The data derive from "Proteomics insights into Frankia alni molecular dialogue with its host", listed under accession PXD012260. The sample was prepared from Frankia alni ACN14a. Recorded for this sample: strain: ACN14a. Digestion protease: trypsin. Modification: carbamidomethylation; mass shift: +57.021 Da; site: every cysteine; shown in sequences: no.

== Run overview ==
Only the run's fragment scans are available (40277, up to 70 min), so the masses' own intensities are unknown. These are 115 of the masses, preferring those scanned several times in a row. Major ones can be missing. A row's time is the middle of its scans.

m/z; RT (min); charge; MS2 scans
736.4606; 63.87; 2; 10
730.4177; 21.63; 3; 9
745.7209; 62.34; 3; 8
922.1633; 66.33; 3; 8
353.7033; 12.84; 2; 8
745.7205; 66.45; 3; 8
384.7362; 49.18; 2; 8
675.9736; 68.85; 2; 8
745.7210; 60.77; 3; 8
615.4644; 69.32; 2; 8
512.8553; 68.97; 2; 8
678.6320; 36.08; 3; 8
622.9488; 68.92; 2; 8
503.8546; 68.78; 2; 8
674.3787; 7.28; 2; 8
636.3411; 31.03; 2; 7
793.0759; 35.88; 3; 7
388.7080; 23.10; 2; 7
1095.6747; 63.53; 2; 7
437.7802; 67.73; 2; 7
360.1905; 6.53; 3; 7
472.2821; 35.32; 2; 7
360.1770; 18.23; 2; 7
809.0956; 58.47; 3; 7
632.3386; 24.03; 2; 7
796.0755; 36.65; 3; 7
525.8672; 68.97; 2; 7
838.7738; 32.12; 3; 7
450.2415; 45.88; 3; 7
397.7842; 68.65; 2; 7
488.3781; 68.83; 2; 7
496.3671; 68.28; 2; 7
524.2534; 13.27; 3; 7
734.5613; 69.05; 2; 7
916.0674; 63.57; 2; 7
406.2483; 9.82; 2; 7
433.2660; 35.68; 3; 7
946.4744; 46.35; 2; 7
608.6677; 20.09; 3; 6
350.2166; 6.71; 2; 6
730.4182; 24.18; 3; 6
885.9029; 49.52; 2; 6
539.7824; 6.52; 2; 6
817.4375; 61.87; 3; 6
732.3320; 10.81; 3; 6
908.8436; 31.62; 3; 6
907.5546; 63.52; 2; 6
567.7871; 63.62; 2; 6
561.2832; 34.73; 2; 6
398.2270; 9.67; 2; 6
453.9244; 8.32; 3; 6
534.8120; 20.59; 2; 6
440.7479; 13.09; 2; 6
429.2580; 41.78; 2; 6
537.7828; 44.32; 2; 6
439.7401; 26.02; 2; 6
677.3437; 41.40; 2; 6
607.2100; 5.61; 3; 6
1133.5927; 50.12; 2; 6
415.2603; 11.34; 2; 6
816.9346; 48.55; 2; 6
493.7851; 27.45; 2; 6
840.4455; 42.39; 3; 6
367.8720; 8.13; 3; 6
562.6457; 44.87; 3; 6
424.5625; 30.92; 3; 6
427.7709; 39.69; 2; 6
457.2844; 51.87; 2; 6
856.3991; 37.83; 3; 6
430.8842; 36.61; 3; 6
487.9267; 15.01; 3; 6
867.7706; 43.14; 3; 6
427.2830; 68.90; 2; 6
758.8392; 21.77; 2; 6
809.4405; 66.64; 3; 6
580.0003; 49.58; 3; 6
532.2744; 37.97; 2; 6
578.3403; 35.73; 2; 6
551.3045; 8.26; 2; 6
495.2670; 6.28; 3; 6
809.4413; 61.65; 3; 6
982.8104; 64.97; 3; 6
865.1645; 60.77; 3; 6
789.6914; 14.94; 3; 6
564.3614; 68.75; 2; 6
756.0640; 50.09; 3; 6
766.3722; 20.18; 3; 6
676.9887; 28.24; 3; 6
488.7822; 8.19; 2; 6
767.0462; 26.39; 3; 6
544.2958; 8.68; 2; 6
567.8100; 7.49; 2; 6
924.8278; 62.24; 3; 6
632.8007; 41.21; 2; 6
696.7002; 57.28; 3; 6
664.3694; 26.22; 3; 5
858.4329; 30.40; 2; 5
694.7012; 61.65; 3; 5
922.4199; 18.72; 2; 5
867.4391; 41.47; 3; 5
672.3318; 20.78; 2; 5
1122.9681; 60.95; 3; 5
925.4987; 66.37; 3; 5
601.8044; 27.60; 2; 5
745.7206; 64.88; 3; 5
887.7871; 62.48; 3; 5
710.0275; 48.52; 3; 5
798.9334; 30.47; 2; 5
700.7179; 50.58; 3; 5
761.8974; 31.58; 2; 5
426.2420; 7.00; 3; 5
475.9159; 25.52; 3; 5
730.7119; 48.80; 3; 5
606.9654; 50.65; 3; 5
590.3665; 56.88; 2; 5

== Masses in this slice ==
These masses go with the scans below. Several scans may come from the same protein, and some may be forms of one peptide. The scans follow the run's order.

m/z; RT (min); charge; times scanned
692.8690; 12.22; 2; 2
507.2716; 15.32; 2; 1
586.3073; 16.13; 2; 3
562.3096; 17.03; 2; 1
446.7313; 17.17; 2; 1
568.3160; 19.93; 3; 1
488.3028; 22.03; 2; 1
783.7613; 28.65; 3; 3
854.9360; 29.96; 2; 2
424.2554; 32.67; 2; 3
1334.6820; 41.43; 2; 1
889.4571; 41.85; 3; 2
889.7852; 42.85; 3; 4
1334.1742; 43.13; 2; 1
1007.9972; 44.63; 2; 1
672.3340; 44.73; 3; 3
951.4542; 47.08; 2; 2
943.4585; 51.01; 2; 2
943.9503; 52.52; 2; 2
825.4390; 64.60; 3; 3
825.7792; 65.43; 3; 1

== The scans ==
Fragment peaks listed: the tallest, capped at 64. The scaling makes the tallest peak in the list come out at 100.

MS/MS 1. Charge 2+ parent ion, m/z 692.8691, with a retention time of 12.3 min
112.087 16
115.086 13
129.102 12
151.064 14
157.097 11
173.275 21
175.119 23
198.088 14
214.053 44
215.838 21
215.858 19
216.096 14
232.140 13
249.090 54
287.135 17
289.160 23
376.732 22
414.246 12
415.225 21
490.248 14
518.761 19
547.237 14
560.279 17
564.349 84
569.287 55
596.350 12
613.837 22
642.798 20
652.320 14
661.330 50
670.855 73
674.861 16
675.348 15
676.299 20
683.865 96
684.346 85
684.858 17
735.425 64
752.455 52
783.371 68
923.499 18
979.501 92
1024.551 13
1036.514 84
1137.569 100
Peak annotations: y1 +R 175.12, y2 +G 232.14, y7 752.46, y7++ 376.73, y13++ 613.84, b3 +ASG 216.10, b4 +A 287.14, y7-NH3 735.43, y9-NH3 923.50, y10-NH3 1024.55, b3-H2O 198.09, b10-H2O 783.37, p-H2O++ 683.87, p-NH3++ 684.35, immonium R-NH3 112.09
Best candidate: ASGAGTSTPAPVRGR
Confidence in the match: good

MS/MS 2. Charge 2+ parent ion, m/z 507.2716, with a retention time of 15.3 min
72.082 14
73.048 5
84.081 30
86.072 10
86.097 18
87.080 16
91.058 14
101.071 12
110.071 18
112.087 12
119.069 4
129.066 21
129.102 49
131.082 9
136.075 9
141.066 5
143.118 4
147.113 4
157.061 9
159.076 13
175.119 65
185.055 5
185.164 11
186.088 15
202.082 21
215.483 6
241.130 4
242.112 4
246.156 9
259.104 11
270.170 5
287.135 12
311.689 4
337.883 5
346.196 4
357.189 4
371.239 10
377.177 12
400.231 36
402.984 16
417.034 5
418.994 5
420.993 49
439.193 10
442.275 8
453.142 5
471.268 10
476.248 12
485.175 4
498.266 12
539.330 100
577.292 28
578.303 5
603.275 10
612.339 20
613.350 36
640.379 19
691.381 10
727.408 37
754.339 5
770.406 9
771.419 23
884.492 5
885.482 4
Peak annotations: y1 +R 175.12, y3 +PV 371.24, y4 +A 442.28, y5 +P 539.33, y5++ 270.17, y6 +T 640.38, y7 +S 727.41, y9 +GT 885.48, b2 +GA 129.07, b3 +G 186.09, b4 +T 287.14, y6-H2O++ 311.69, a2 101.07, p-H2O++ 498.27, immonium V 72.08, immonium R-NH3 112.09
Best candidate: GAGTSTPAPVR
Confidence in the match: firm

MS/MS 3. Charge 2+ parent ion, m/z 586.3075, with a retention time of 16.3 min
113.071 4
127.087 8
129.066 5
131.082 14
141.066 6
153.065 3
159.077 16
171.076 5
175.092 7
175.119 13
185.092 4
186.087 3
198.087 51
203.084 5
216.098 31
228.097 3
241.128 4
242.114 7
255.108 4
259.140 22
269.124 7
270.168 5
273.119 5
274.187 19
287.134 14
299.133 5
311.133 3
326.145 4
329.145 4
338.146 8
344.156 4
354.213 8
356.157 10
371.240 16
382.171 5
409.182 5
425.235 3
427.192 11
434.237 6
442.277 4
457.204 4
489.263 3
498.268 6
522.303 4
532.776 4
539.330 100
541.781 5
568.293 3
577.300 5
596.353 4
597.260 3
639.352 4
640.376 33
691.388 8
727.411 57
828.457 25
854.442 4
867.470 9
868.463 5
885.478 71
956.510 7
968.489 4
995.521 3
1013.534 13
Compared with scan 2, the neutral mass is about 158.07 Da heavier. The peaks in common include scan 2's y1, y3, y4, y5, y6, y7 and y9. Moved by the same mass: that scan's b2 to 287.13 (b4 here), b3 to 344.16 (b5 here).
Peak annotations: y1 +R 175.12, y2 +V 274.19, y3 +P 371.24, y4 +A 442.28, y5 +P 539.33, y6 +T 640.38, y7 +S 727.41, y8 +T 828.46, y9 +G 885.48, y10 +A 956.51, y11 +G 1013.53, b2 +AS 159.08, b3 +G 216.10, b4 +A 287.13, b5 +G 344.16, y3-NH3 354.21, y5-NH3 522.30, y9-H2O 867.47, y9-H2O++ 434.24, y11-H2O 995.52, y11-H2O++ 498.27, y12-H2O++ 541.78, b2-H2O 141.07, b3-H2O 198.09, b4-H2O 269.12, b5-H2O 326.15, b6-H2O 427.19, a2 131.08, a4 259.14, p-H2O++ 577.30, internal-GA 129.07, internal-GAG 186.09, internal-SGAG 273.12
Best candidate: ASGAGTSTPAPVR
Confidence in the match: firm

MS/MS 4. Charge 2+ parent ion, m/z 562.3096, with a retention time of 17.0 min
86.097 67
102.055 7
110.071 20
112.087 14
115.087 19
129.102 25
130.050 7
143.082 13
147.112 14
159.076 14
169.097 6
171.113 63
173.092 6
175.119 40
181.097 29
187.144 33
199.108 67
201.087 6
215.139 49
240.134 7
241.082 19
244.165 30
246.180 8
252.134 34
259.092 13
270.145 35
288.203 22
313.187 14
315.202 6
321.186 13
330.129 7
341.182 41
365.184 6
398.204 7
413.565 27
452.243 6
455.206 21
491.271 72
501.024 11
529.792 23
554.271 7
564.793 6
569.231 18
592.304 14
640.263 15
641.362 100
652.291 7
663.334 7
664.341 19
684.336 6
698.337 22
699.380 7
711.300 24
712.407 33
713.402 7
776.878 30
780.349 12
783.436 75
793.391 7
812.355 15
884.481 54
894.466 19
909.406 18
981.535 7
Peak annotations: y1 +K 147.11, y2 +P 244.17, y3 +A 315.20, y7 641.36, y7++ 321.19, y9 +AA 783.44, y10 +T 884.48, y11 +P 981.54, y11++ 491.27, b2 +AA 143.08, b3 +P 240.13, b4 +T 341.18, y1-H2O 129.10, a2 115.09, a4 313.19, internal-APT-H2O 252.13, internal-APT 270.15, internal-PAASA 398.20
Best candidate: AAPTAAPAASAPK
Confidence in the match: firm

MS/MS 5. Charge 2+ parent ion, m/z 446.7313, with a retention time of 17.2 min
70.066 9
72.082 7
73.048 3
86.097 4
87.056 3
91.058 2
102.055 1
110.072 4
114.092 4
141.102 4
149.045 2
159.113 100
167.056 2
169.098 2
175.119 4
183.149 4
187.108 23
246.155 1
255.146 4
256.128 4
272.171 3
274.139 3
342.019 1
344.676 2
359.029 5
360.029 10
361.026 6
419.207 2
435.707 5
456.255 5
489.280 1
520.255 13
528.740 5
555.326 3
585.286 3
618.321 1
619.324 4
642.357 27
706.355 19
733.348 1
Peak annotations: y1 +R 175.12, y2 +P 272.17, y3 +M(ox) 419.21, y4 +T 520.26, y5 +V 619.32, y6 +S 706.36, b2 +SV 187.11, b3 +S 274.14, y2-NH3 255.15, y4-CH4SO 456.26, y5-CH4SO 555.33, y6-CH4SO 642.36, y6-H2O++ 344.68, b2-H2O 169.10, b3-H2O 256.13, a2 159.11, immonium P 70.07, immonium V 72.08
Best candidate: SVSVTM(ox)PR
Confidence in the match: firm

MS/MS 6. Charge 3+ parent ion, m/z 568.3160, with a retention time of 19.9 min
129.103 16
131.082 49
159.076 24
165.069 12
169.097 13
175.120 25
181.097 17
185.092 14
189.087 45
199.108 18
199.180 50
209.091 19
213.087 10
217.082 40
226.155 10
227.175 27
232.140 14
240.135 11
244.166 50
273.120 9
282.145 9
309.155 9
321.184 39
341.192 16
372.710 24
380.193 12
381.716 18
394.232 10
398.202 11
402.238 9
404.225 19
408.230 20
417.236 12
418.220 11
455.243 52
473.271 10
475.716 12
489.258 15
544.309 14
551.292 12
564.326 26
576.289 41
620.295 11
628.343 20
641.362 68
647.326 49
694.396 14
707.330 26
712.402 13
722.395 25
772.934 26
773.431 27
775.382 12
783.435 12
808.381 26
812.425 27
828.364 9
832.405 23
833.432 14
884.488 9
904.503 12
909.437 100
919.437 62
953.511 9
Against scan 4, this peptide measures about 579.32 Da heavier. Shared peaks include that scan's y2, y7, y7++, y9 and y10. Shifted by that mass: that scan's b2 to 722.40 (b8 here).
Peak annotations: y2 +PK 244.17, y4 +SA 402.24, y5 +A 473.27, y6 +A 544.31, y7 +P 641.36, y7++ 321.18, y8 +A 712.40, y9 +A 783.44, y10 +T 884.49, y17++ 772.93, b2 +SA 159.08, b8 722.40, y1-H2O 129.10, y2-H2O 226.16, b4-H2O 309.16, a2 131.08, a8 694.40, internal-APA 240.14, internal-PAASA 398.20, internal-PARPAA 564.33, y17++ isotope 773.43
Best candidate: SAPARPAAPTAAPAASAPK
Confidence in the match: firm

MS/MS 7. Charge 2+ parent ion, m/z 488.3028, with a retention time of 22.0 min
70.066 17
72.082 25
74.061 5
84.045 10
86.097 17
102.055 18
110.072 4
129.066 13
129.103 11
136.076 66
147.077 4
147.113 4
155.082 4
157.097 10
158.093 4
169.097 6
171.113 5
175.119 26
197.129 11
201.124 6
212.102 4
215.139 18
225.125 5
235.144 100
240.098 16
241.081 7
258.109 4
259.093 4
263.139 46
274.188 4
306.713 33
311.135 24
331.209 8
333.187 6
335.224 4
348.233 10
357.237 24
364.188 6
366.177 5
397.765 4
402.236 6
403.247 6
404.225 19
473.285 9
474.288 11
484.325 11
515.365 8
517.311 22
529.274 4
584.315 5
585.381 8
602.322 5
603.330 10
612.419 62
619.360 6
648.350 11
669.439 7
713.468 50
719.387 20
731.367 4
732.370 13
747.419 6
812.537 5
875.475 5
Peak annotations: y1 +K 147.11, y4 +LVR 515.37, y5 +P 612.42, y5++ 306.71, y6 +T 713.47, y6++ 357.24, y7 +V 812.54, b2 +YV 263.14, b3 +T 364.19, y1-H2O 129.10, y6-H2O++ 348.23, y7-H2O++ 397.77, a2 235.14, internal-VT 201.12, immonium P 70.07, immonium V 72.08, immonium T 74.06, immonium L/I 86.10, immonium Y 136.08
Best candidate: YVTPLVRK
Confidence in the match: firm
Further peaks fit a co-eluting peptide: ELEEAAGVR, 2+, precursor 487.25. Ions: y1 175.12, y2 274.19, y3 331.21, y5 473.29, y6 602.32, y7 731.37

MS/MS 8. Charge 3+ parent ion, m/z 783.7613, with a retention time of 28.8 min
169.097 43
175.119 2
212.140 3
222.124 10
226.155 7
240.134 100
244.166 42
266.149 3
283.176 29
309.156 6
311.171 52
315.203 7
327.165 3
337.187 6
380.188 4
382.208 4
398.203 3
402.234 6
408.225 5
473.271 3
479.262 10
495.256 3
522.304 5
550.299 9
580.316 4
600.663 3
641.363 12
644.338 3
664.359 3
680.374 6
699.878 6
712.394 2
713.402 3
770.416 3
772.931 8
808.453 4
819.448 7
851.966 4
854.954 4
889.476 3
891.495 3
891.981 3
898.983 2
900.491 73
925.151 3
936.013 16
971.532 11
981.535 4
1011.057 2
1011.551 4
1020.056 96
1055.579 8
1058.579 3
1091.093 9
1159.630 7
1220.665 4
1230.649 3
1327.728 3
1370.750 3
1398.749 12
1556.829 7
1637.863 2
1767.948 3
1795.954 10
Against scan 6, this peptide measures about 646.34 Da heavier. The peaks in common include scan 6's y2, y4, y5, y7, y8 and y17++.
Peak annotations: y2 +PK 244.17, y3 +A 315.20, y4 +S 402.23, y5 +A 473.27, y7 +PA 641.36, y8 +A 712.39, y11 +PTA 981.54, y14 +PAA 1220.67, y17++ +PAR 772.93, y18++ +A 808.45, y19++ +S 851.97, y20++ +P 900.49, y21++ +A 936.01, y22++ +A 971.53, y23++ +P 1020.06, y24++ +A 1055.58, y25++ +A 1091.09, b2 +AP 169.10, b3 +A 240.13, b4 +A 311.17, b5 +P 408.23, b6 +A 479.26, b7 +A 550.30, b19 1637.86, b19++ 819.45, b20++ +A 854.95, y2-H2O 226.16, y15-NH3++ 680.37, y20-H2O++ 891.50, y20-NH3++ 891.98, y23-H2O++ 1011.06, y23-NH3++ 1011.55, b3-H2O 222.12, a3 212.14, a4 283.18, a7 522.30, internal-AAPS 327.17, internal-PAAP 337.19, internal-PAASA 398.20, internal-PAAPSA 495.26
Best candidate: APAAPAAPSAPARPAAPTAAPAASAPK
Confidence in the match: firm

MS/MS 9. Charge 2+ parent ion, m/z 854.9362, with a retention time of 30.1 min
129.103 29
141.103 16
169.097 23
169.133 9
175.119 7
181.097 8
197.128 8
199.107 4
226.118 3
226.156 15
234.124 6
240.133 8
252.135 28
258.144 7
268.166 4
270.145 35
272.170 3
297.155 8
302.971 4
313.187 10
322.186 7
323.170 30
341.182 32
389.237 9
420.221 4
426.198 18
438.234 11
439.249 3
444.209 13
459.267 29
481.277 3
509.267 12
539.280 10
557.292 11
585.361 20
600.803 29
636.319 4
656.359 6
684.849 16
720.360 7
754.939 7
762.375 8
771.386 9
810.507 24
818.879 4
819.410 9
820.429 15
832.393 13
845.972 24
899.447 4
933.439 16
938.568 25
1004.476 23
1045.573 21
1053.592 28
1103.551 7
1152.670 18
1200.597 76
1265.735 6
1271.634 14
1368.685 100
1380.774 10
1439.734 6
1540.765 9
Peak annotations: y1 +R 175.12, y5 459.27, y9 832.39, y10 +T 933.44, y11 +A 1004.48, y12 +V 1103.55, y13 +P 1200.60, y13++ 600.80, y14 +A 1271.63, y14++ 636.32, y15 +P 1368.69, y15++ 684.85, y16 +A 1439.73, y16++ 720.36, y17 +T 1540.77, y18++ +P 819.41, b2 +AP 169.10, b3 +T 270.15, b4 +A 341.18, b5 +P 438.23, b6 +A 509.27, y17-NH3++ 762.38, b3-H2O 252.14, b4-H2O 323.17, b5-H2O 420.22, a2 141.10, a4 313.19, a6 481.28, internal-PV-CO 169.13, internal-PT-H2O 181.10, internal-PV 197.13, internal-PT 199.11, internal-APA 240.13, internal-APV 268.17
Best candidate: APTAPAPVATSNGDGGIGR
Confidence in the match: firm

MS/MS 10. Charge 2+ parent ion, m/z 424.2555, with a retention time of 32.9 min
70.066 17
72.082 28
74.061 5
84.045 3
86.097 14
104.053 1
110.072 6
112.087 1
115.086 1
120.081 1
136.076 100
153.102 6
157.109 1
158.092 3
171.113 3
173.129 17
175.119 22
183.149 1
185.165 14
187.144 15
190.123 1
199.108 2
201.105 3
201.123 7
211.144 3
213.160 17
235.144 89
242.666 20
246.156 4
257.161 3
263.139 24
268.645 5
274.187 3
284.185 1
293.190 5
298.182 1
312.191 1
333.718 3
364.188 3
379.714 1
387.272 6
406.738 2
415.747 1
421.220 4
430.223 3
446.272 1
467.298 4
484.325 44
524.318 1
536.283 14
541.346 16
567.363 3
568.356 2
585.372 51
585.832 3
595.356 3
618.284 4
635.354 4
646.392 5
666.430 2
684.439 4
Relative to scan 7, this peptide measures about 128.09 Da lighter. Shared peaks include that scan's b2 and b3. Moved by the same mass, divided by the ion's charge: that scan's y4 to 387.27 (y3 here), y5 to 484.33 (y4 here), y5++ to 242.67 (y4++ here), y6 to 585.37 (y5 here), y6++ to 293.19 (y5++ here).
Peak annotations: y1 +R 175.12, y2 +V 274.19, y3 +L 387.27, y4 +P 484.33, y4++ 242.67, y5 +T 585.37, y5++ 293.19, y6 +V 684.44, b2 +YV 263.14, b3 +T 364.19, y1-H2O 157.11, y1-NH3 158.09, y2-NH3 257.16, y4-NH3 467.30, y5-H2O 567.36, y5-H2O++ 284.19, y6-H2O 666.43, y6-H2O++ 333.72, a2 235.14, p-NH3++ 415.75, internal-TP-CO 171.11, internal-VT-CO 173.13, internal-PL-CO 183.15, internal-LV-CO 185.17, internal-TP 199.11, internal-VT 201.12, internal-PL 211.14, internal-LV 213.16, internal-TPL 312.19, immonium P 70.07, immonium V 72.08, immonium T 74.06, immonium L/I 86.10, immonium R-NH3 112.09, immonium Y 136.08
Best candidate: YVTPLVR
Confidence in the match: firm

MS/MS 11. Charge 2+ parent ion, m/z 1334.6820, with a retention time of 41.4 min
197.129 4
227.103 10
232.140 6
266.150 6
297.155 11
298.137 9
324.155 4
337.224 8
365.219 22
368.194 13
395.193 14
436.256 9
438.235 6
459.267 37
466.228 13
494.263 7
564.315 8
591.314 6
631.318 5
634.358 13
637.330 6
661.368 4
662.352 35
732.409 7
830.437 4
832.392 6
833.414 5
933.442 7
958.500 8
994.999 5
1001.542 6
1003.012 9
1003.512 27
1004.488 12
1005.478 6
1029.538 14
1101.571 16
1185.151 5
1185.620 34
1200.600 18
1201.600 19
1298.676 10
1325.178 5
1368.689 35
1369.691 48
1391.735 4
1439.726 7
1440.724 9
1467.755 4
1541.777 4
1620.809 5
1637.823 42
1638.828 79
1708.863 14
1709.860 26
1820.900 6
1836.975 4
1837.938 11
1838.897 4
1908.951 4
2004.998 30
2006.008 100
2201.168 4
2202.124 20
Peak annotations: y2 +GR 232.14, y5 +GGI 459.27, y7 +GD 631.32, y9 +SN 832.39, y10 +T 933.44, y13 +PVA 1200.60, y15 +PA 1368.69, y16 +A 1439.73, y18 +PT 1637.82, y19 +A 1708.86, y22 +PAQ 2005.00, y22++ 1003.01, b3 +APE 298.14, b4 +P 395.19, b5 +A 466.23, b7 +PV 662.35, b9 +PA 830.44, b10 +Q 958.50, b11 +A 1029.54, b14 +PTA 1298.68, y18-NH3 1620.81, a5 438.24, a7 634.36, a11 1001.54, p-NH3++ 1325.18, internal-PAP 266.15, internal-PAQ 297.16, internal-PEP 324.16, internal-PAPV 365.22, internal-PAQA 368.19, internal-PAPVA 436.26, internal-PVPAQA 564.32, internal-PEPAPV 591.31, y22++ isotope 1003.51, y13 isotope 1201.60, y15 isotope 1369.69, y16 isotope 1440.72, y18 isotope 1638.83, y19 isotope 1709.86, y22 isotope 2006.01
Best candidate: APEPAPVPAQAPTAPAPVATSNGDGGIGR with an M+2 precursor
Confidence in the match: firm

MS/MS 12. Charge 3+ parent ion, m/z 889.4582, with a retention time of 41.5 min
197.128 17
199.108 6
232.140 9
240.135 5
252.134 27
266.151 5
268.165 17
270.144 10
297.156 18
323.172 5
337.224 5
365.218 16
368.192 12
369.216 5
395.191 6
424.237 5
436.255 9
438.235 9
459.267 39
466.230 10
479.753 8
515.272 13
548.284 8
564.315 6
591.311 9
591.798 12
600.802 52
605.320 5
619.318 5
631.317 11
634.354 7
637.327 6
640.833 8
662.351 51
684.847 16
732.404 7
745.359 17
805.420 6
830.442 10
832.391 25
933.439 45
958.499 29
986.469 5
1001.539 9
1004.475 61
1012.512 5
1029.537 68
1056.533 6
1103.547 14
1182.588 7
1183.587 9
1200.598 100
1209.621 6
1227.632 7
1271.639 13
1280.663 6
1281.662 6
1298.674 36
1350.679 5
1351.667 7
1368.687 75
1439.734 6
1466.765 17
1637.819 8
Compared with scan 9, the neutral mass is about 957.49 Da heavier. Recurring here: scan 9's y11, y12, y13, y13++, y14, y15, y15++ and y16. Shifted by that mass: that scan's b3 to 1227.63 (b13 here), b4 to 1298.67 (b14 here), b6 to 1466.77 (b16 here).
Peak annotations: y2 +GR 232.14, y5 +GGI 459.27, y7 +GD 631.32, y8 +N 745.36, y9 +S 832.39, y10 +T 933.44, y11 +A 1004.48, y12 +V 1103.55, y13 +P 1200.60, y13++ 600.80, y14 +A 1271.64, y15 +P 1368.69, y15++ 684.85, y16 +A 1439.73, y18 +PT 1637.82, b4 395.19, b5 +A 466.23, b7 +PV 662.35, b9 +PA 830.44, b10 +Q 958.50, b11 +A 1029.54, b13 +PT 1227.63, b14 +A 1298.67, b16 +PA 1466.77, y11-H2O 986.47, y13-H2O 1182.59, y13-H2O++ 591.80, y15-H2O 1350.68, y15-NH3 1351.67, b11-NH3 1012.51, b13-H2O 1209.62, b14-H2O 1280.66, a3 270.14, a5 438.24, a7 634.35, a11 1001.54, internal-PV 197.13, internal-PT 199.11, internal-APA 240.14, internal-PAP 266.15, internal-APV 268.17, internal-PAQ 297.16, internal-PAPV 365.22, internal-PAQA 368.19, internal-PVAT 369.22, internal-PAPVA 436.26, internal-PVPAQA 564.32, internal-PEPAPV 591.31, y13-H2O isotope 1183.59, b14-H2O isotope 1281.66
Best candidate: APEPAPVPAQAPTAPAPVATSNGDGGIGR
Confidence in the match: firm

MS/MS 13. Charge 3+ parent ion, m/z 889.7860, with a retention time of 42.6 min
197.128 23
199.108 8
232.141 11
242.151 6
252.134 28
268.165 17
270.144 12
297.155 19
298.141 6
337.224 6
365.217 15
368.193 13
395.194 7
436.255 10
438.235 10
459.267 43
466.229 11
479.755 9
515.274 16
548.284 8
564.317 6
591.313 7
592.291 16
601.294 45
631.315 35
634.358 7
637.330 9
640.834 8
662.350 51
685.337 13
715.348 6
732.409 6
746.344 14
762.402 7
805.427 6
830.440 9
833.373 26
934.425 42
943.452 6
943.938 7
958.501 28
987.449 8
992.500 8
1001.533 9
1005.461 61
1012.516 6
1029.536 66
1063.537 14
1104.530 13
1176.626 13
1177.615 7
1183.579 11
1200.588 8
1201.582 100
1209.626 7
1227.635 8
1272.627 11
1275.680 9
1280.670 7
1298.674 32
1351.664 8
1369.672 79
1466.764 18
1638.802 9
Compared with scan 12, this peptide measures about 0.98 Da heavier. Recurring here: scan 12's b10, b11, b13, b14, b16, y2, y5 and y7. Shifted by that mass: that scan's y8 to 746.34, y9 to 833.37, y10 to 934.43, y11 to 1005.46, y12 to 1104.53.
Peak annotations: y2 +GR 232.14, y5 +GGI 459.27, y7 +GD 631.32, y8 +N(deam) 746.34, y9 +S 833.37, y10 +T 934.43, y11 +A 1005.46, y12 +V 1104.53, y13 +P 1201.58, y13++ 601.29, y14 +A 1272.63, y15 +P 1369.67, y15++ 685.34, y18 +PTA 1638.80, b3 +APE 298.14, b4 +P 395.19, b5 +A 466.23, b7 +PV 662.35, b9 +PA 830.44, b10 +Q 958.50, b11 +A 1029.54, b13 +PT 1227.64, b14 +A 1298.67, b16 +PA 1466.76, y11-H2O 987.45, y13-H2O 1183.58, y13-H2O++ 592.29, y15-H2O 1351.66, b11-NH3 1012.52, b13-H2O 1209.63, b14-H2O 1280.67, a3 270.14, a5 438.24, a7 634.36, internal-PV 197.13, internal-PT 199.11, internal-APV 268.17, internal-PAQ 297.16, internal-PAPV 365.22, internal-PAQA 368.19, internal-PAPVA 436.26, internal-PVPAQA 564.32, internal-PEPAPV 591.31
Best candidate: APEPAPVPAQAPTAPAPVATSN(deam)GDGGIGR
Confidence in the match: firm

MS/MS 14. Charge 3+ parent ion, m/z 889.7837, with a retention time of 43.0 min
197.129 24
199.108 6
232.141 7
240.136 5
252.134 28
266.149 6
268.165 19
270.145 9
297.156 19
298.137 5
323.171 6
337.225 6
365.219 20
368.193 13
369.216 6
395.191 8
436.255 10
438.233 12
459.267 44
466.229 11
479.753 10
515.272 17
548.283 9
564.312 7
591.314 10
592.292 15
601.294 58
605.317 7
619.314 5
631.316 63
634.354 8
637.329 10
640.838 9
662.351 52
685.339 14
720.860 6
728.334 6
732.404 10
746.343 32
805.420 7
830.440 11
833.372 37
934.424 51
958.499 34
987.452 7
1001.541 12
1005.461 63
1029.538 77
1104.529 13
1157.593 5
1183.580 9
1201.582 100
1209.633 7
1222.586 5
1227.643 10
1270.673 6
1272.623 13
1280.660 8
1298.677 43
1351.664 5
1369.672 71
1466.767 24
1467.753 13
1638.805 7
The same precursor as scan 13 and at about the same time. Recurring here: scan 13's y11, y12, y13, y13++, y14, y15, y15++ and y18.
Peak annotations: y2 +GR 232.14, y5 +GGI 459.27, y7 +GD 631.32, y8 +N(deam) 746.34, y9 +S 833.37, y10 +T 934.42, y11 +A 1005.46, y12 +V 1104.53, y13 +P 1201.58, y13++ 601.29, y14 +A 1272.62, y15 +P 1369.67, y15++ 685.34, y16++ +A 720.86, y18 +PT 1638.81, b3 +APE 298.14, b4 +P 395.19, b5 +A 466.23, b7 +PV 662.35, b9 +PA 830.44, b10 +Q 958.50, b11 +A 1029.54, b13 +PT 1227.64, b14 +A 1298.68, b16 +PA 1466.77, y8-H2O 728.33, y11-H2O 987.45, y13-H2O 1183.58, y13-H2O++ 592.29, y15-H2O 1351.66, b13-H2O 1209.63, b14-H2O 1280.66, a3 270.15, a5 438.23, a7 634.35, a11 1001.54, a14 1270.67, internal-PV 197.13, internal-PT 199.11, internal-APA 240.14, internal-PAP 266.15, internal-APV 268.17, internal-PAQ 297.16, internal-PAPV 365.22, internal-PAQA 368.19, internal-PVAT 369.22, internal-PAPVA 436.26, internal-PVPAQA 564.31, internal-PEPAPV 591.31
Best candidate: APEPAPVPAQAPTAPAPVATSN(deam)GDGGIGR
Confidence in the match: firm

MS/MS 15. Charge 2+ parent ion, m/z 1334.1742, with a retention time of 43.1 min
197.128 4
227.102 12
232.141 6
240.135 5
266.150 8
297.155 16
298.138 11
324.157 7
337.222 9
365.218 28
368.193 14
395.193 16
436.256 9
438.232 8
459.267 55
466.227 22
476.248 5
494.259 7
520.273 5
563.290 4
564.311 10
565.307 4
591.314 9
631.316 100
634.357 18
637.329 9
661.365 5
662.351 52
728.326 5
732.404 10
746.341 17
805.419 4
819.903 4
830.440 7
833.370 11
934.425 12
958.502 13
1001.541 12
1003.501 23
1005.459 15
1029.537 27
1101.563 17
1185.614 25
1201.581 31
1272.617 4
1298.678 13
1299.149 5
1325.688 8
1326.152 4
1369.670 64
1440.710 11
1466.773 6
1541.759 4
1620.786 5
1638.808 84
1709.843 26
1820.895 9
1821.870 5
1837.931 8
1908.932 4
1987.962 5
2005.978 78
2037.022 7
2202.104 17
Same neutral mass as scan 13, at another charge and at about the same time. Shared peaks include that scan's y8, y9, y10, y11, y13, y14, y15 and y18.
Peak annotations: y2 +GR 232.14, y5 +GGI 459.27, y7 +GD 631.32, y8 +N(deam) 746.34, y9 +S 833.37, y10 +T 934.43, y11 +A 1005.46, y13 +PV 1201.58, y14 +A 1272.62, y15 +P 1369.67, y16 +A 1440.71, y17 +T 1541.76, y18 +P 1638.81, y18++ 819.90, y19 +A 1709.84, y20 +Q 1837.93, y21 +A 1908.93, y22 +P 2005.98, y22++ 1003.50, y24 +PV 2202.10, y24++ 1101.56, y26++ +PA 1185.61, b3 +APE 298.14, b4 +P 395.19, b5 +A 466.23, b6 +P 563.29, b7 +V 662.35, b9 +PA 830.44, b10 +Q 958.50, b11 +A 1029.54, b14 +PTA 1298.68, b16 +PA 1466.77, b22 2037.02, y8-H2O 728.33, y18-H2O 1620.79, y20-NH3 1820.90, y22-H2O 1987.96, a5 438.23, a7 634.36, a11 1001.54, internal-PV 197.13, internal-PE 227.10, internal-APA 240.14, internal-PAP 266.15, internal-PAQ 297.16, internal-PEP 324.16, internal-PAPV 365.22, internal-PAQA 368.19, internal-PAPVA 436.26, internal-PVPAQA 564.31, internal-PEPAPV 591.31
Best candidate: APEPAPVPAQAPTAPAPVATSN(deam)GDGGIGR
Confidence in the match: firm

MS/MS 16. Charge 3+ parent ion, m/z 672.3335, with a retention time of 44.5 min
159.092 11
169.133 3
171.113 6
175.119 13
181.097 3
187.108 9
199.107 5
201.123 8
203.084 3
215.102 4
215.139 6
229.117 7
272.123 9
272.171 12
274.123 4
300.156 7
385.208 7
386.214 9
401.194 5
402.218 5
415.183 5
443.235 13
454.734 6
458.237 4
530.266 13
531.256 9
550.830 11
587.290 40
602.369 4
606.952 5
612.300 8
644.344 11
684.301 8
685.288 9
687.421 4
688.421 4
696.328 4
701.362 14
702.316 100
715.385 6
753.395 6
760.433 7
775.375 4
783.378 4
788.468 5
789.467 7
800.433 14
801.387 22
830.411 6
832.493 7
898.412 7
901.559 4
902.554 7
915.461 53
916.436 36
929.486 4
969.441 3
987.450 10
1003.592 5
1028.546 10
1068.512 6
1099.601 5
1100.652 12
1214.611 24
Peak annotations: y1 +R 175.12, y4 +PGG 386.21, y5 +G 443.24, y6 +S 530.27, y7 +G 587.29, y8 +N(deam) 702.32, y9 +V 801.39, y9++ 401.19, y11 +AD 987.45, b4 402.22, b5 +E 531.26, b6 +L 644.34, b7 +G 701.36, b8 +V 800.43, b9 +D 915.46, b9++ 458.24, b10 +L 1028.55, b12 +AD 1214.61, y8-H2O 684.30, y8-NH3 685.29, y9-H2O 783.38, y10-H2O 898.41, y11-H2O 969.44, internal-LG 171.11, internal-VD-CO 187.11, internal-DL-CO 201.12, internal-MA 203.08, internal-VD 215.10, internal-DL 229.12, internal-AAE 272.12, internal-MAA 274.12, internal-ELG 300.16, internal-AAEL 385.21, internal-DLAD 415.18
Best candidate: KMAAELGVDLADVN(deam)GSGPGGR
Confidence in the match: firm

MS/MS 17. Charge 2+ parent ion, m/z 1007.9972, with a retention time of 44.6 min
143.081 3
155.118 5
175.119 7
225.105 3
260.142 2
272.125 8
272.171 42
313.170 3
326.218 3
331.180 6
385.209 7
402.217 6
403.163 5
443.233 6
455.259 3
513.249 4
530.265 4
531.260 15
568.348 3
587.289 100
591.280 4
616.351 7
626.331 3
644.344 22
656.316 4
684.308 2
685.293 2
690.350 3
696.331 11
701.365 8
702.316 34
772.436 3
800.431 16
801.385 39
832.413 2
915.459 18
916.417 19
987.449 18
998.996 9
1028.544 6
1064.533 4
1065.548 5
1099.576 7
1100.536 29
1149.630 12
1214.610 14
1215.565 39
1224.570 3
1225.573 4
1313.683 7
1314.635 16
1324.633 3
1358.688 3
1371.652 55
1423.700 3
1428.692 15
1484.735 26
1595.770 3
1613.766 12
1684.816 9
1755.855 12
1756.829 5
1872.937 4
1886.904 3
Same neutral mass as scan 16, in a different charge state and at about the same time. The peaks in common include that scan's b12, y1, y5, y6, y7, y8, y9 and y11.
Peak annotations: y1 +R 175.12, y5 443.23, y6 +S 530.27, y7 +G 587.29, y8 +N(deam) 702.32, y9 +V 801.39, y10 +D 916.42, y11 +A 987.45, y12 +L 1100.54, y13 +D 1215.57, y14 +V 1314.64, y15 +G 1371.65, y16 +L 1484.74, y17 +E 1613.77, y18 +A 1684.82, y19 +A 1755.86, y20 +M 1886.90, b2 +KM 260.14, b3 +A 331.18, b4 +A 402.22, b5 +E 531.26, b6 +L 644.34, b7 +G 701.37, b8 +V 800.43, b9 +D 915.46, b10 +L 1028.54, b11 +A 1099.58, b12 +D 1214.61, b13 +V 1313.68, b14 +N(deam) 1428.69, y8-H2O 684.31, y8-NH3 685.29, y17-H2O 1595.77, b3-H2O 313.17, b5-H2O 513.25, b6-H2O 626.33, a6 616.35, a8 772.44, p-H2O++ 999.00, internal-AA 143.08, internal-AAE 272.13, internal-AAEL 385.21, internal-MAAE 403.16
Best candidate: KMAAELGVDLADVN(deam)GSGPGGR
Confidence in the match: firm

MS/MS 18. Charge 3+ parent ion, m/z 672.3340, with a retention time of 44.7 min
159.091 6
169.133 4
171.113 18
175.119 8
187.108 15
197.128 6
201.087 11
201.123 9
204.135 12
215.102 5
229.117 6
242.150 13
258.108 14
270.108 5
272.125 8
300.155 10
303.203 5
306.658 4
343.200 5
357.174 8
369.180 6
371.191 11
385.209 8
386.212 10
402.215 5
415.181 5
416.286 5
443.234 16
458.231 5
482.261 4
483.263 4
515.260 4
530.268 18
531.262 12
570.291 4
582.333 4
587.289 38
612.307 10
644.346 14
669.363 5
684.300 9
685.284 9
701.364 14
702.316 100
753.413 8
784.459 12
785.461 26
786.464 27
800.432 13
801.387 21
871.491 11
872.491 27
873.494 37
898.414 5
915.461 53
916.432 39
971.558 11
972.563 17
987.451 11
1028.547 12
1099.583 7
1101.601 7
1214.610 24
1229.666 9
The same neutral mass as scan 17, at another charge and at about the same time. Shared peaks include scan 17's b12, y1, y5, y6, y7, y8, y9 and y11.
Peak annotations: y1 +R 175.12, y4 +PGG 386.21, y5 +G 443.23, y6 +S 530.27, y7 +G 587.29, y8 +N(deam) 702.32, y9 +V 801.39, y11 +AD 987.45, b4 402.22, b5 +E 531.26, b6 +L 644.35, b7 +G 701.36, b8 +V 800.43, b9 +D 915.46, b9++ 458.23, b10 +L 1028.55, b11 +A 1099.58, b12 +D 1214.61, y8-H2O 684.30, y8-NH3 685.28, y10-H2O 898.41, internal-LG 171.11, internal-VD-CO 187.11, internal-AE 201.09, internal-DL-CO 201.12, internal-VD 215.10, internal-DL 229.12, internal-AAE 272.13, internal-ELG 300.16, internal-AELG 371.19, internal-AAEL 385.21, internal-DLAD 415.18
Best candidate: KMAAELGVDLADVN(deam)GSGPGGR
Confidence in the match: firm

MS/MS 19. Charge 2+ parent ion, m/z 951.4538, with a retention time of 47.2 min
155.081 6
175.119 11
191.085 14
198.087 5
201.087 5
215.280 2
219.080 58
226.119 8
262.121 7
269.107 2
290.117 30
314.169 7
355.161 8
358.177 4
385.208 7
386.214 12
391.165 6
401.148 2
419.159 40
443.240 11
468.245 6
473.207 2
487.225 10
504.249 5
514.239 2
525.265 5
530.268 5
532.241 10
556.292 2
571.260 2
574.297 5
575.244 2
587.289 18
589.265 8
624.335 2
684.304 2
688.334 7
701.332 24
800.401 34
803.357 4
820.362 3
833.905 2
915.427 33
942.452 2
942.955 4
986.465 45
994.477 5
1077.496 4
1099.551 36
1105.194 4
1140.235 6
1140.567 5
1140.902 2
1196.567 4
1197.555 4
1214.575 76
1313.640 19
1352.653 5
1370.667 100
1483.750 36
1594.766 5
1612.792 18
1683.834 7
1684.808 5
Against scan 16, this peptide measures about 113.09 Da lighter. Recurring here: that scan's y1, y4, y5, y6 and y7.
Peak annotations: y1 +R 175.12, y4 +PGG 386.21, y5 +G 443.24, y6 +S 530.27, y7 +G 587.29, y8 +N 701.33, y9 +V 800.40, y10 +D 915.43, y11 +A 986.47, y12 +L 1099.55, y13 +D 1214.58, y14 +V 1313.64, y15 +G 1370.67, y16 +L 1483.75, y17 +E 1612.79, y18 +A 1683.83, b2 +M(ox)A 219.08, b3 +A 290.12, b4 +E 419.16, b5 +L 532.24, b6 +G 589.27, b7 +V 688.33, b8 +D 803.36, y8-NH3 684.30, y13-H2O 1196.57, y13-NH3 1197.56, y15-H2O 1352.65, y18-NH3++ 833.91, b2-CH4SO 155.08, b3-CH4SO 226.12, b4-CH4SO 355.16, b4-H2O 401.15, b5-CH4SO 468.25, b6-CH4SO 525.27, b6-H2O 571.26, b7-CH4SO 624.34, a2 191.09, a3 262.12, a4 391.17, a5 504.25, p-H2O++ 942.45, internal-AE 201.09, internal-AEL 314.17, internal-AAEL 385.21, p-H2O++ isotope 942.96
Best candidate: M(ox)AAELGVDLADVNGSGPGGR
Confidence in the match: firm

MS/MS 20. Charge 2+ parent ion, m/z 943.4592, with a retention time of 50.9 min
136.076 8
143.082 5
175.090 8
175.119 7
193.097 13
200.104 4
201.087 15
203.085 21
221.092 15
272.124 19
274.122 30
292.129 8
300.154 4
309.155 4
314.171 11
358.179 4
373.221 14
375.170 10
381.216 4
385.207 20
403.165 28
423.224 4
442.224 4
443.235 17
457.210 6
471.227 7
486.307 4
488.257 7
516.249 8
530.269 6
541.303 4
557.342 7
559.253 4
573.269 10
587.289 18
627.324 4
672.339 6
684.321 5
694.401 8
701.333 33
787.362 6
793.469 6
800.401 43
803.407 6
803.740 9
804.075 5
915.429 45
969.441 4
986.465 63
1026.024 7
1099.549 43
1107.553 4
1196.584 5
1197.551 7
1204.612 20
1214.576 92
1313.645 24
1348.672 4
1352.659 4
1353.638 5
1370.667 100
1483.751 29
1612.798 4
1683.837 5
Compared with scan 19, the neutral mass is about 15.99 Da lighter. The peaks in common include scan 19's y11, y12, y13, y14, y15, y16, y17 and y18. Shifted by that mass: scan 19's b2 to 203.09, b3 to 274.12, b4 to 403.17, b5 to 516.25, b6 to 573.27.
Peak annotations: y1 +R 175.12, y5 443.24, y6 +S 530.27, y7 +G 587.29, y8 +N 701.33, y9 +V 800.40, y10 +D 915.43, y11 +A 986.47, y12 +L 1099.55, y13 +D 1214.58, y14 +V 1313.65, y15 +G 1370.67, y16 +L 1483.75, y17 +E 1612.80, y18 +A 1683.84, b2 +MA 203.09, b3 +A 274.12, b4 +E 403.17, b5 +L 516.25, b6 +G 573.27, b7 +V 672.34, b8 +D 787.36, y11-NH3 969.44, y13-NH3 1197.55, y15-H2O 1352.66, y15-NH3 1353.64, a2 175.09, a4 375.17, a5 488.26, internal-AA 143.08, internal-AE 201.09, internal-AAE 272.12, internal-ELG 300.15, internal-AEL 314.17, internal-AAEL 385.21
Best candidate: MAAELGVDLADVNGSGPGGR
Confidence in the match: firm
Further peaks fit a co-eluting peptide: GYAQPPYPASICSSVNNEVVHAIPTR, 3+, precursor 943.13. Ions: b2 221.09, b3 292.13, y3 373.22, y4 486.31, y5 557.34, y6 694.40, y7 793.47

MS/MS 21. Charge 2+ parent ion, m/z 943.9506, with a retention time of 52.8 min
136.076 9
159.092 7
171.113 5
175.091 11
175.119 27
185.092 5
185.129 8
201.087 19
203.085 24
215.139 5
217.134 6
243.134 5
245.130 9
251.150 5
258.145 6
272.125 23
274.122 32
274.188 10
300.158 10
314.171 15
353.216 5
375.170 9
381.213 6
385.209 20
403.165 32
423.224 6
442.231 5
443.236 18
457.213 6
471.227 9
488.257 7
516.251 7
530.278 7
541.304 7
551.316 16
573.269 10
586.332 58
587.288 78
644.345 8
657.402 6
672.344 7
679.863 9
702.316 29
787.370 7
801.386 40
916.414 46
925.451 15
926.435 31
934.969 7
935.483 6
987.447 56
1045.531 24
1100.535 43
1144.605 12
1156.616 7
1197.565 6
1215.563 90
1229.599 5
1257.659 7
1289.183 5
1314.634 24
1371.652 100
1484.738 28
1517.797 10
Against scan 20, the neutral mass is about 0.98 Da heavier. The peaks in common include that scan's b4, b5, b6, b7, b8, y1, y5 and y7. Shifted by that mass: that scan's y8 to 702.32, y9 to 801.39, y10 to 916.41, y11 to 987.45, y12 to 1100.54.
Peak annotations: y1 +R 175.12, y5 443.24, y7 +GS 587.29, y8 +N(deam) 702.32, y9 +V 801.39, y10 +D 916.41, y11 +A 987.45, y12 +L 1100.54, y13 +D 1215.56, y14 +V 1314.63, y15 +G 1371.65, y16 +L 1484.74, b2 +MA 203.09, b3 +A 274.12, b4 +E 403.17, b5 +L 516.25, b6 +G 573.27, b7 +V 672.34, b8 +D 787.37, a2 175.09, a4 375.17, a5 488.26, a7 644.35, internal-LG 171.11, internal-LA 185.13, internal-AE 201.09, internal-EL-CO 215.14, internal-EL 243.13, internal-AAE 272.13, internal-ELG 300.16, internal-AEL 314.17, internal-AAEL 385.21
Best candidate: MAAELGVDLADVN(deam)GSGPGGR
Confidence in the match: firm

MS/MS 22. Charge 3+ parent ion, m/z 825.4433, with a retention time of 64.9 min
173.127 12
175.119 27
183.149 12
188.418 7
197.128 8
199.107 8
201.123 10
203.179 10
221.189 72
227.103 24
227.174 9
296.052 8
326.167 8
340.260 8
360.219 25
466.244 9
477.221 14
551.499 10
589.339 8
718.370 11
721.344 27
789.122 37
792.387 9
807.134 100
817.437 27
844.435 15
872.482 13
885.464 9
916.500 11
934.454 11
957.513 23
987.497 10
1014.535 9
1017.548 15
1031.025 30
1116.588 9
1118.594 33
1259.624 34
Peak annotations: y1 +R 175.12, y5 589.34, y6 +E 718.37, y7 +V 817.44, y8 +V 916.50, y9 +T 1017.55, y10 +T 1118.59, b7 844.44, b8 +I 957.51
Best candidate: RMVESLQISAQLTTVVEVDVTR
Confidence in the match: good

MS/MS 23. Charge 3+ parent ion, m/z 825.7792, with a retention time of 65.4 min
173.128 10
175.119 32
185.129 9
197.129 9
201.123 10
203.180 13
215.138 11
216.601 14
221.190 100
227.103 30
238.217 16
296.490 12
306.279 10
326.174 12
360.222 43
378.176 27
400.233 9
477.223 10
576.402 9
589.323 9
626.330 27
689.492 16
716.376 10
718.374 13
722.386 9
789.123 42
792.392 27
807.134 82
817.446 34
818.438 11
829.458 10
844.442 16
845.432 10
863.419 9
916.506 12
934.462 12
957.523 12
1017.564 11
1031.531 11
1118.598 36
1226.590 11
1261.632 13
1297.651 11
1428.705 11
Peak annotations: y1 +R 175.12, y5 589.32, y6 +E 718.37, y7 +V 817.45, y8 +V 916.51, y9 +T 1017.56, y10 +T 1118.60, b6 716.38, b7 +Q 844.44, b8 +I 957.52, b15++ 829.46
Best candidate: RMVESLQISAQLTTVVEVDVTR with an M+1 precursor
Confidence in the match: good

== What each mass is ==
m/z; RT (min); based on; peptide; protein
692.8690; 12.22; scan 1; ASGAGTSTPAPVRGR; sucB
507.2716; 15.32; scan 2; GAGTSTPAPVR; sucB
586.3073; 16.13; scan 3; ASGAGTSTPAPVR; sucB
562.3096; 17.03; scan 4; AAPTAAPAASAPK; sucB
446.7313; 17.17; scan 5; SVSVTM(ox)PR; sucB
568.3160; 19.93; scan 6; SAPARPAAPTAAPAASAPK; sucB
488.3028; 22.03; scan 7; YVTPLVRK; sucB
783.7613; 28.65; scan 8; APAAPAAPSAPARPAAPTAAPAASAPK; sucB
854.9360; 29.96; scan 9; APTAPAPVATSNGDGGIGR; sucB
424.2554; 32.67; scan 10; YVTPLVR; sucB
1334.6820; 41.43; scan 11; APEPAPVPAQAPTAPAPVATSNGDGGIGR with an M+2 precursor; sucB
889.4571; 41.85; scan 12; APEPAPVPAQAPTAPAPVATSNGDGGIGR; sucB
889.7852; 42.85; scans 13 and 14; APEPAPVPAQAPTAPAPVATSN(deam)GDGGIGR; sucB
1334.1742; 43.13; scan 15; APEPAPVPAQAPTAPAPVATSN(deam)GDGGIGR; sucB
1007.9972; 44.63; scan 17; KMAAELGVDLADVN(deam)GSGPGGR; sucB
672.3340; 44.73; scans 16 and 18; KMAAELGVDLADVN(deam)GSGPGGR; sucB
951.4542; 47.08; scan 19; M(ox)AAELGVDLADVNGSGPGGR; sucB
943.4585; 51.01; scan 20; MAAELGVDLADVNGSGPGGR; sucB
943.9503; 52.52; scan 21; MAAELGVDLADVN(deam)GSGPGGR; sucB
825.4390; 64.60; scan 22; RMVESLQISAQLTTVVEVDVTR; sucB
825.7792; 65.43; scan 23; RMVESLQISAQLTTVVEVDVTR with an M+1 precursor; sucB

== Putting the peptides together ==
- Scans 1, 2, 3, 4, 5, 6, 7, 8, 9, 10, 11, 12, 13, 14, 15, 16, 17, 18, 19, 20, 21, 22 and 23: 14 peptides of Dihydrolipoamide acetyltransferase component of pyruvate dehydrogenase complex (sucB, Q0RFF3). These scans cover residues 16-23, 144-200, 224-265 and 279-300 of its 501 residues.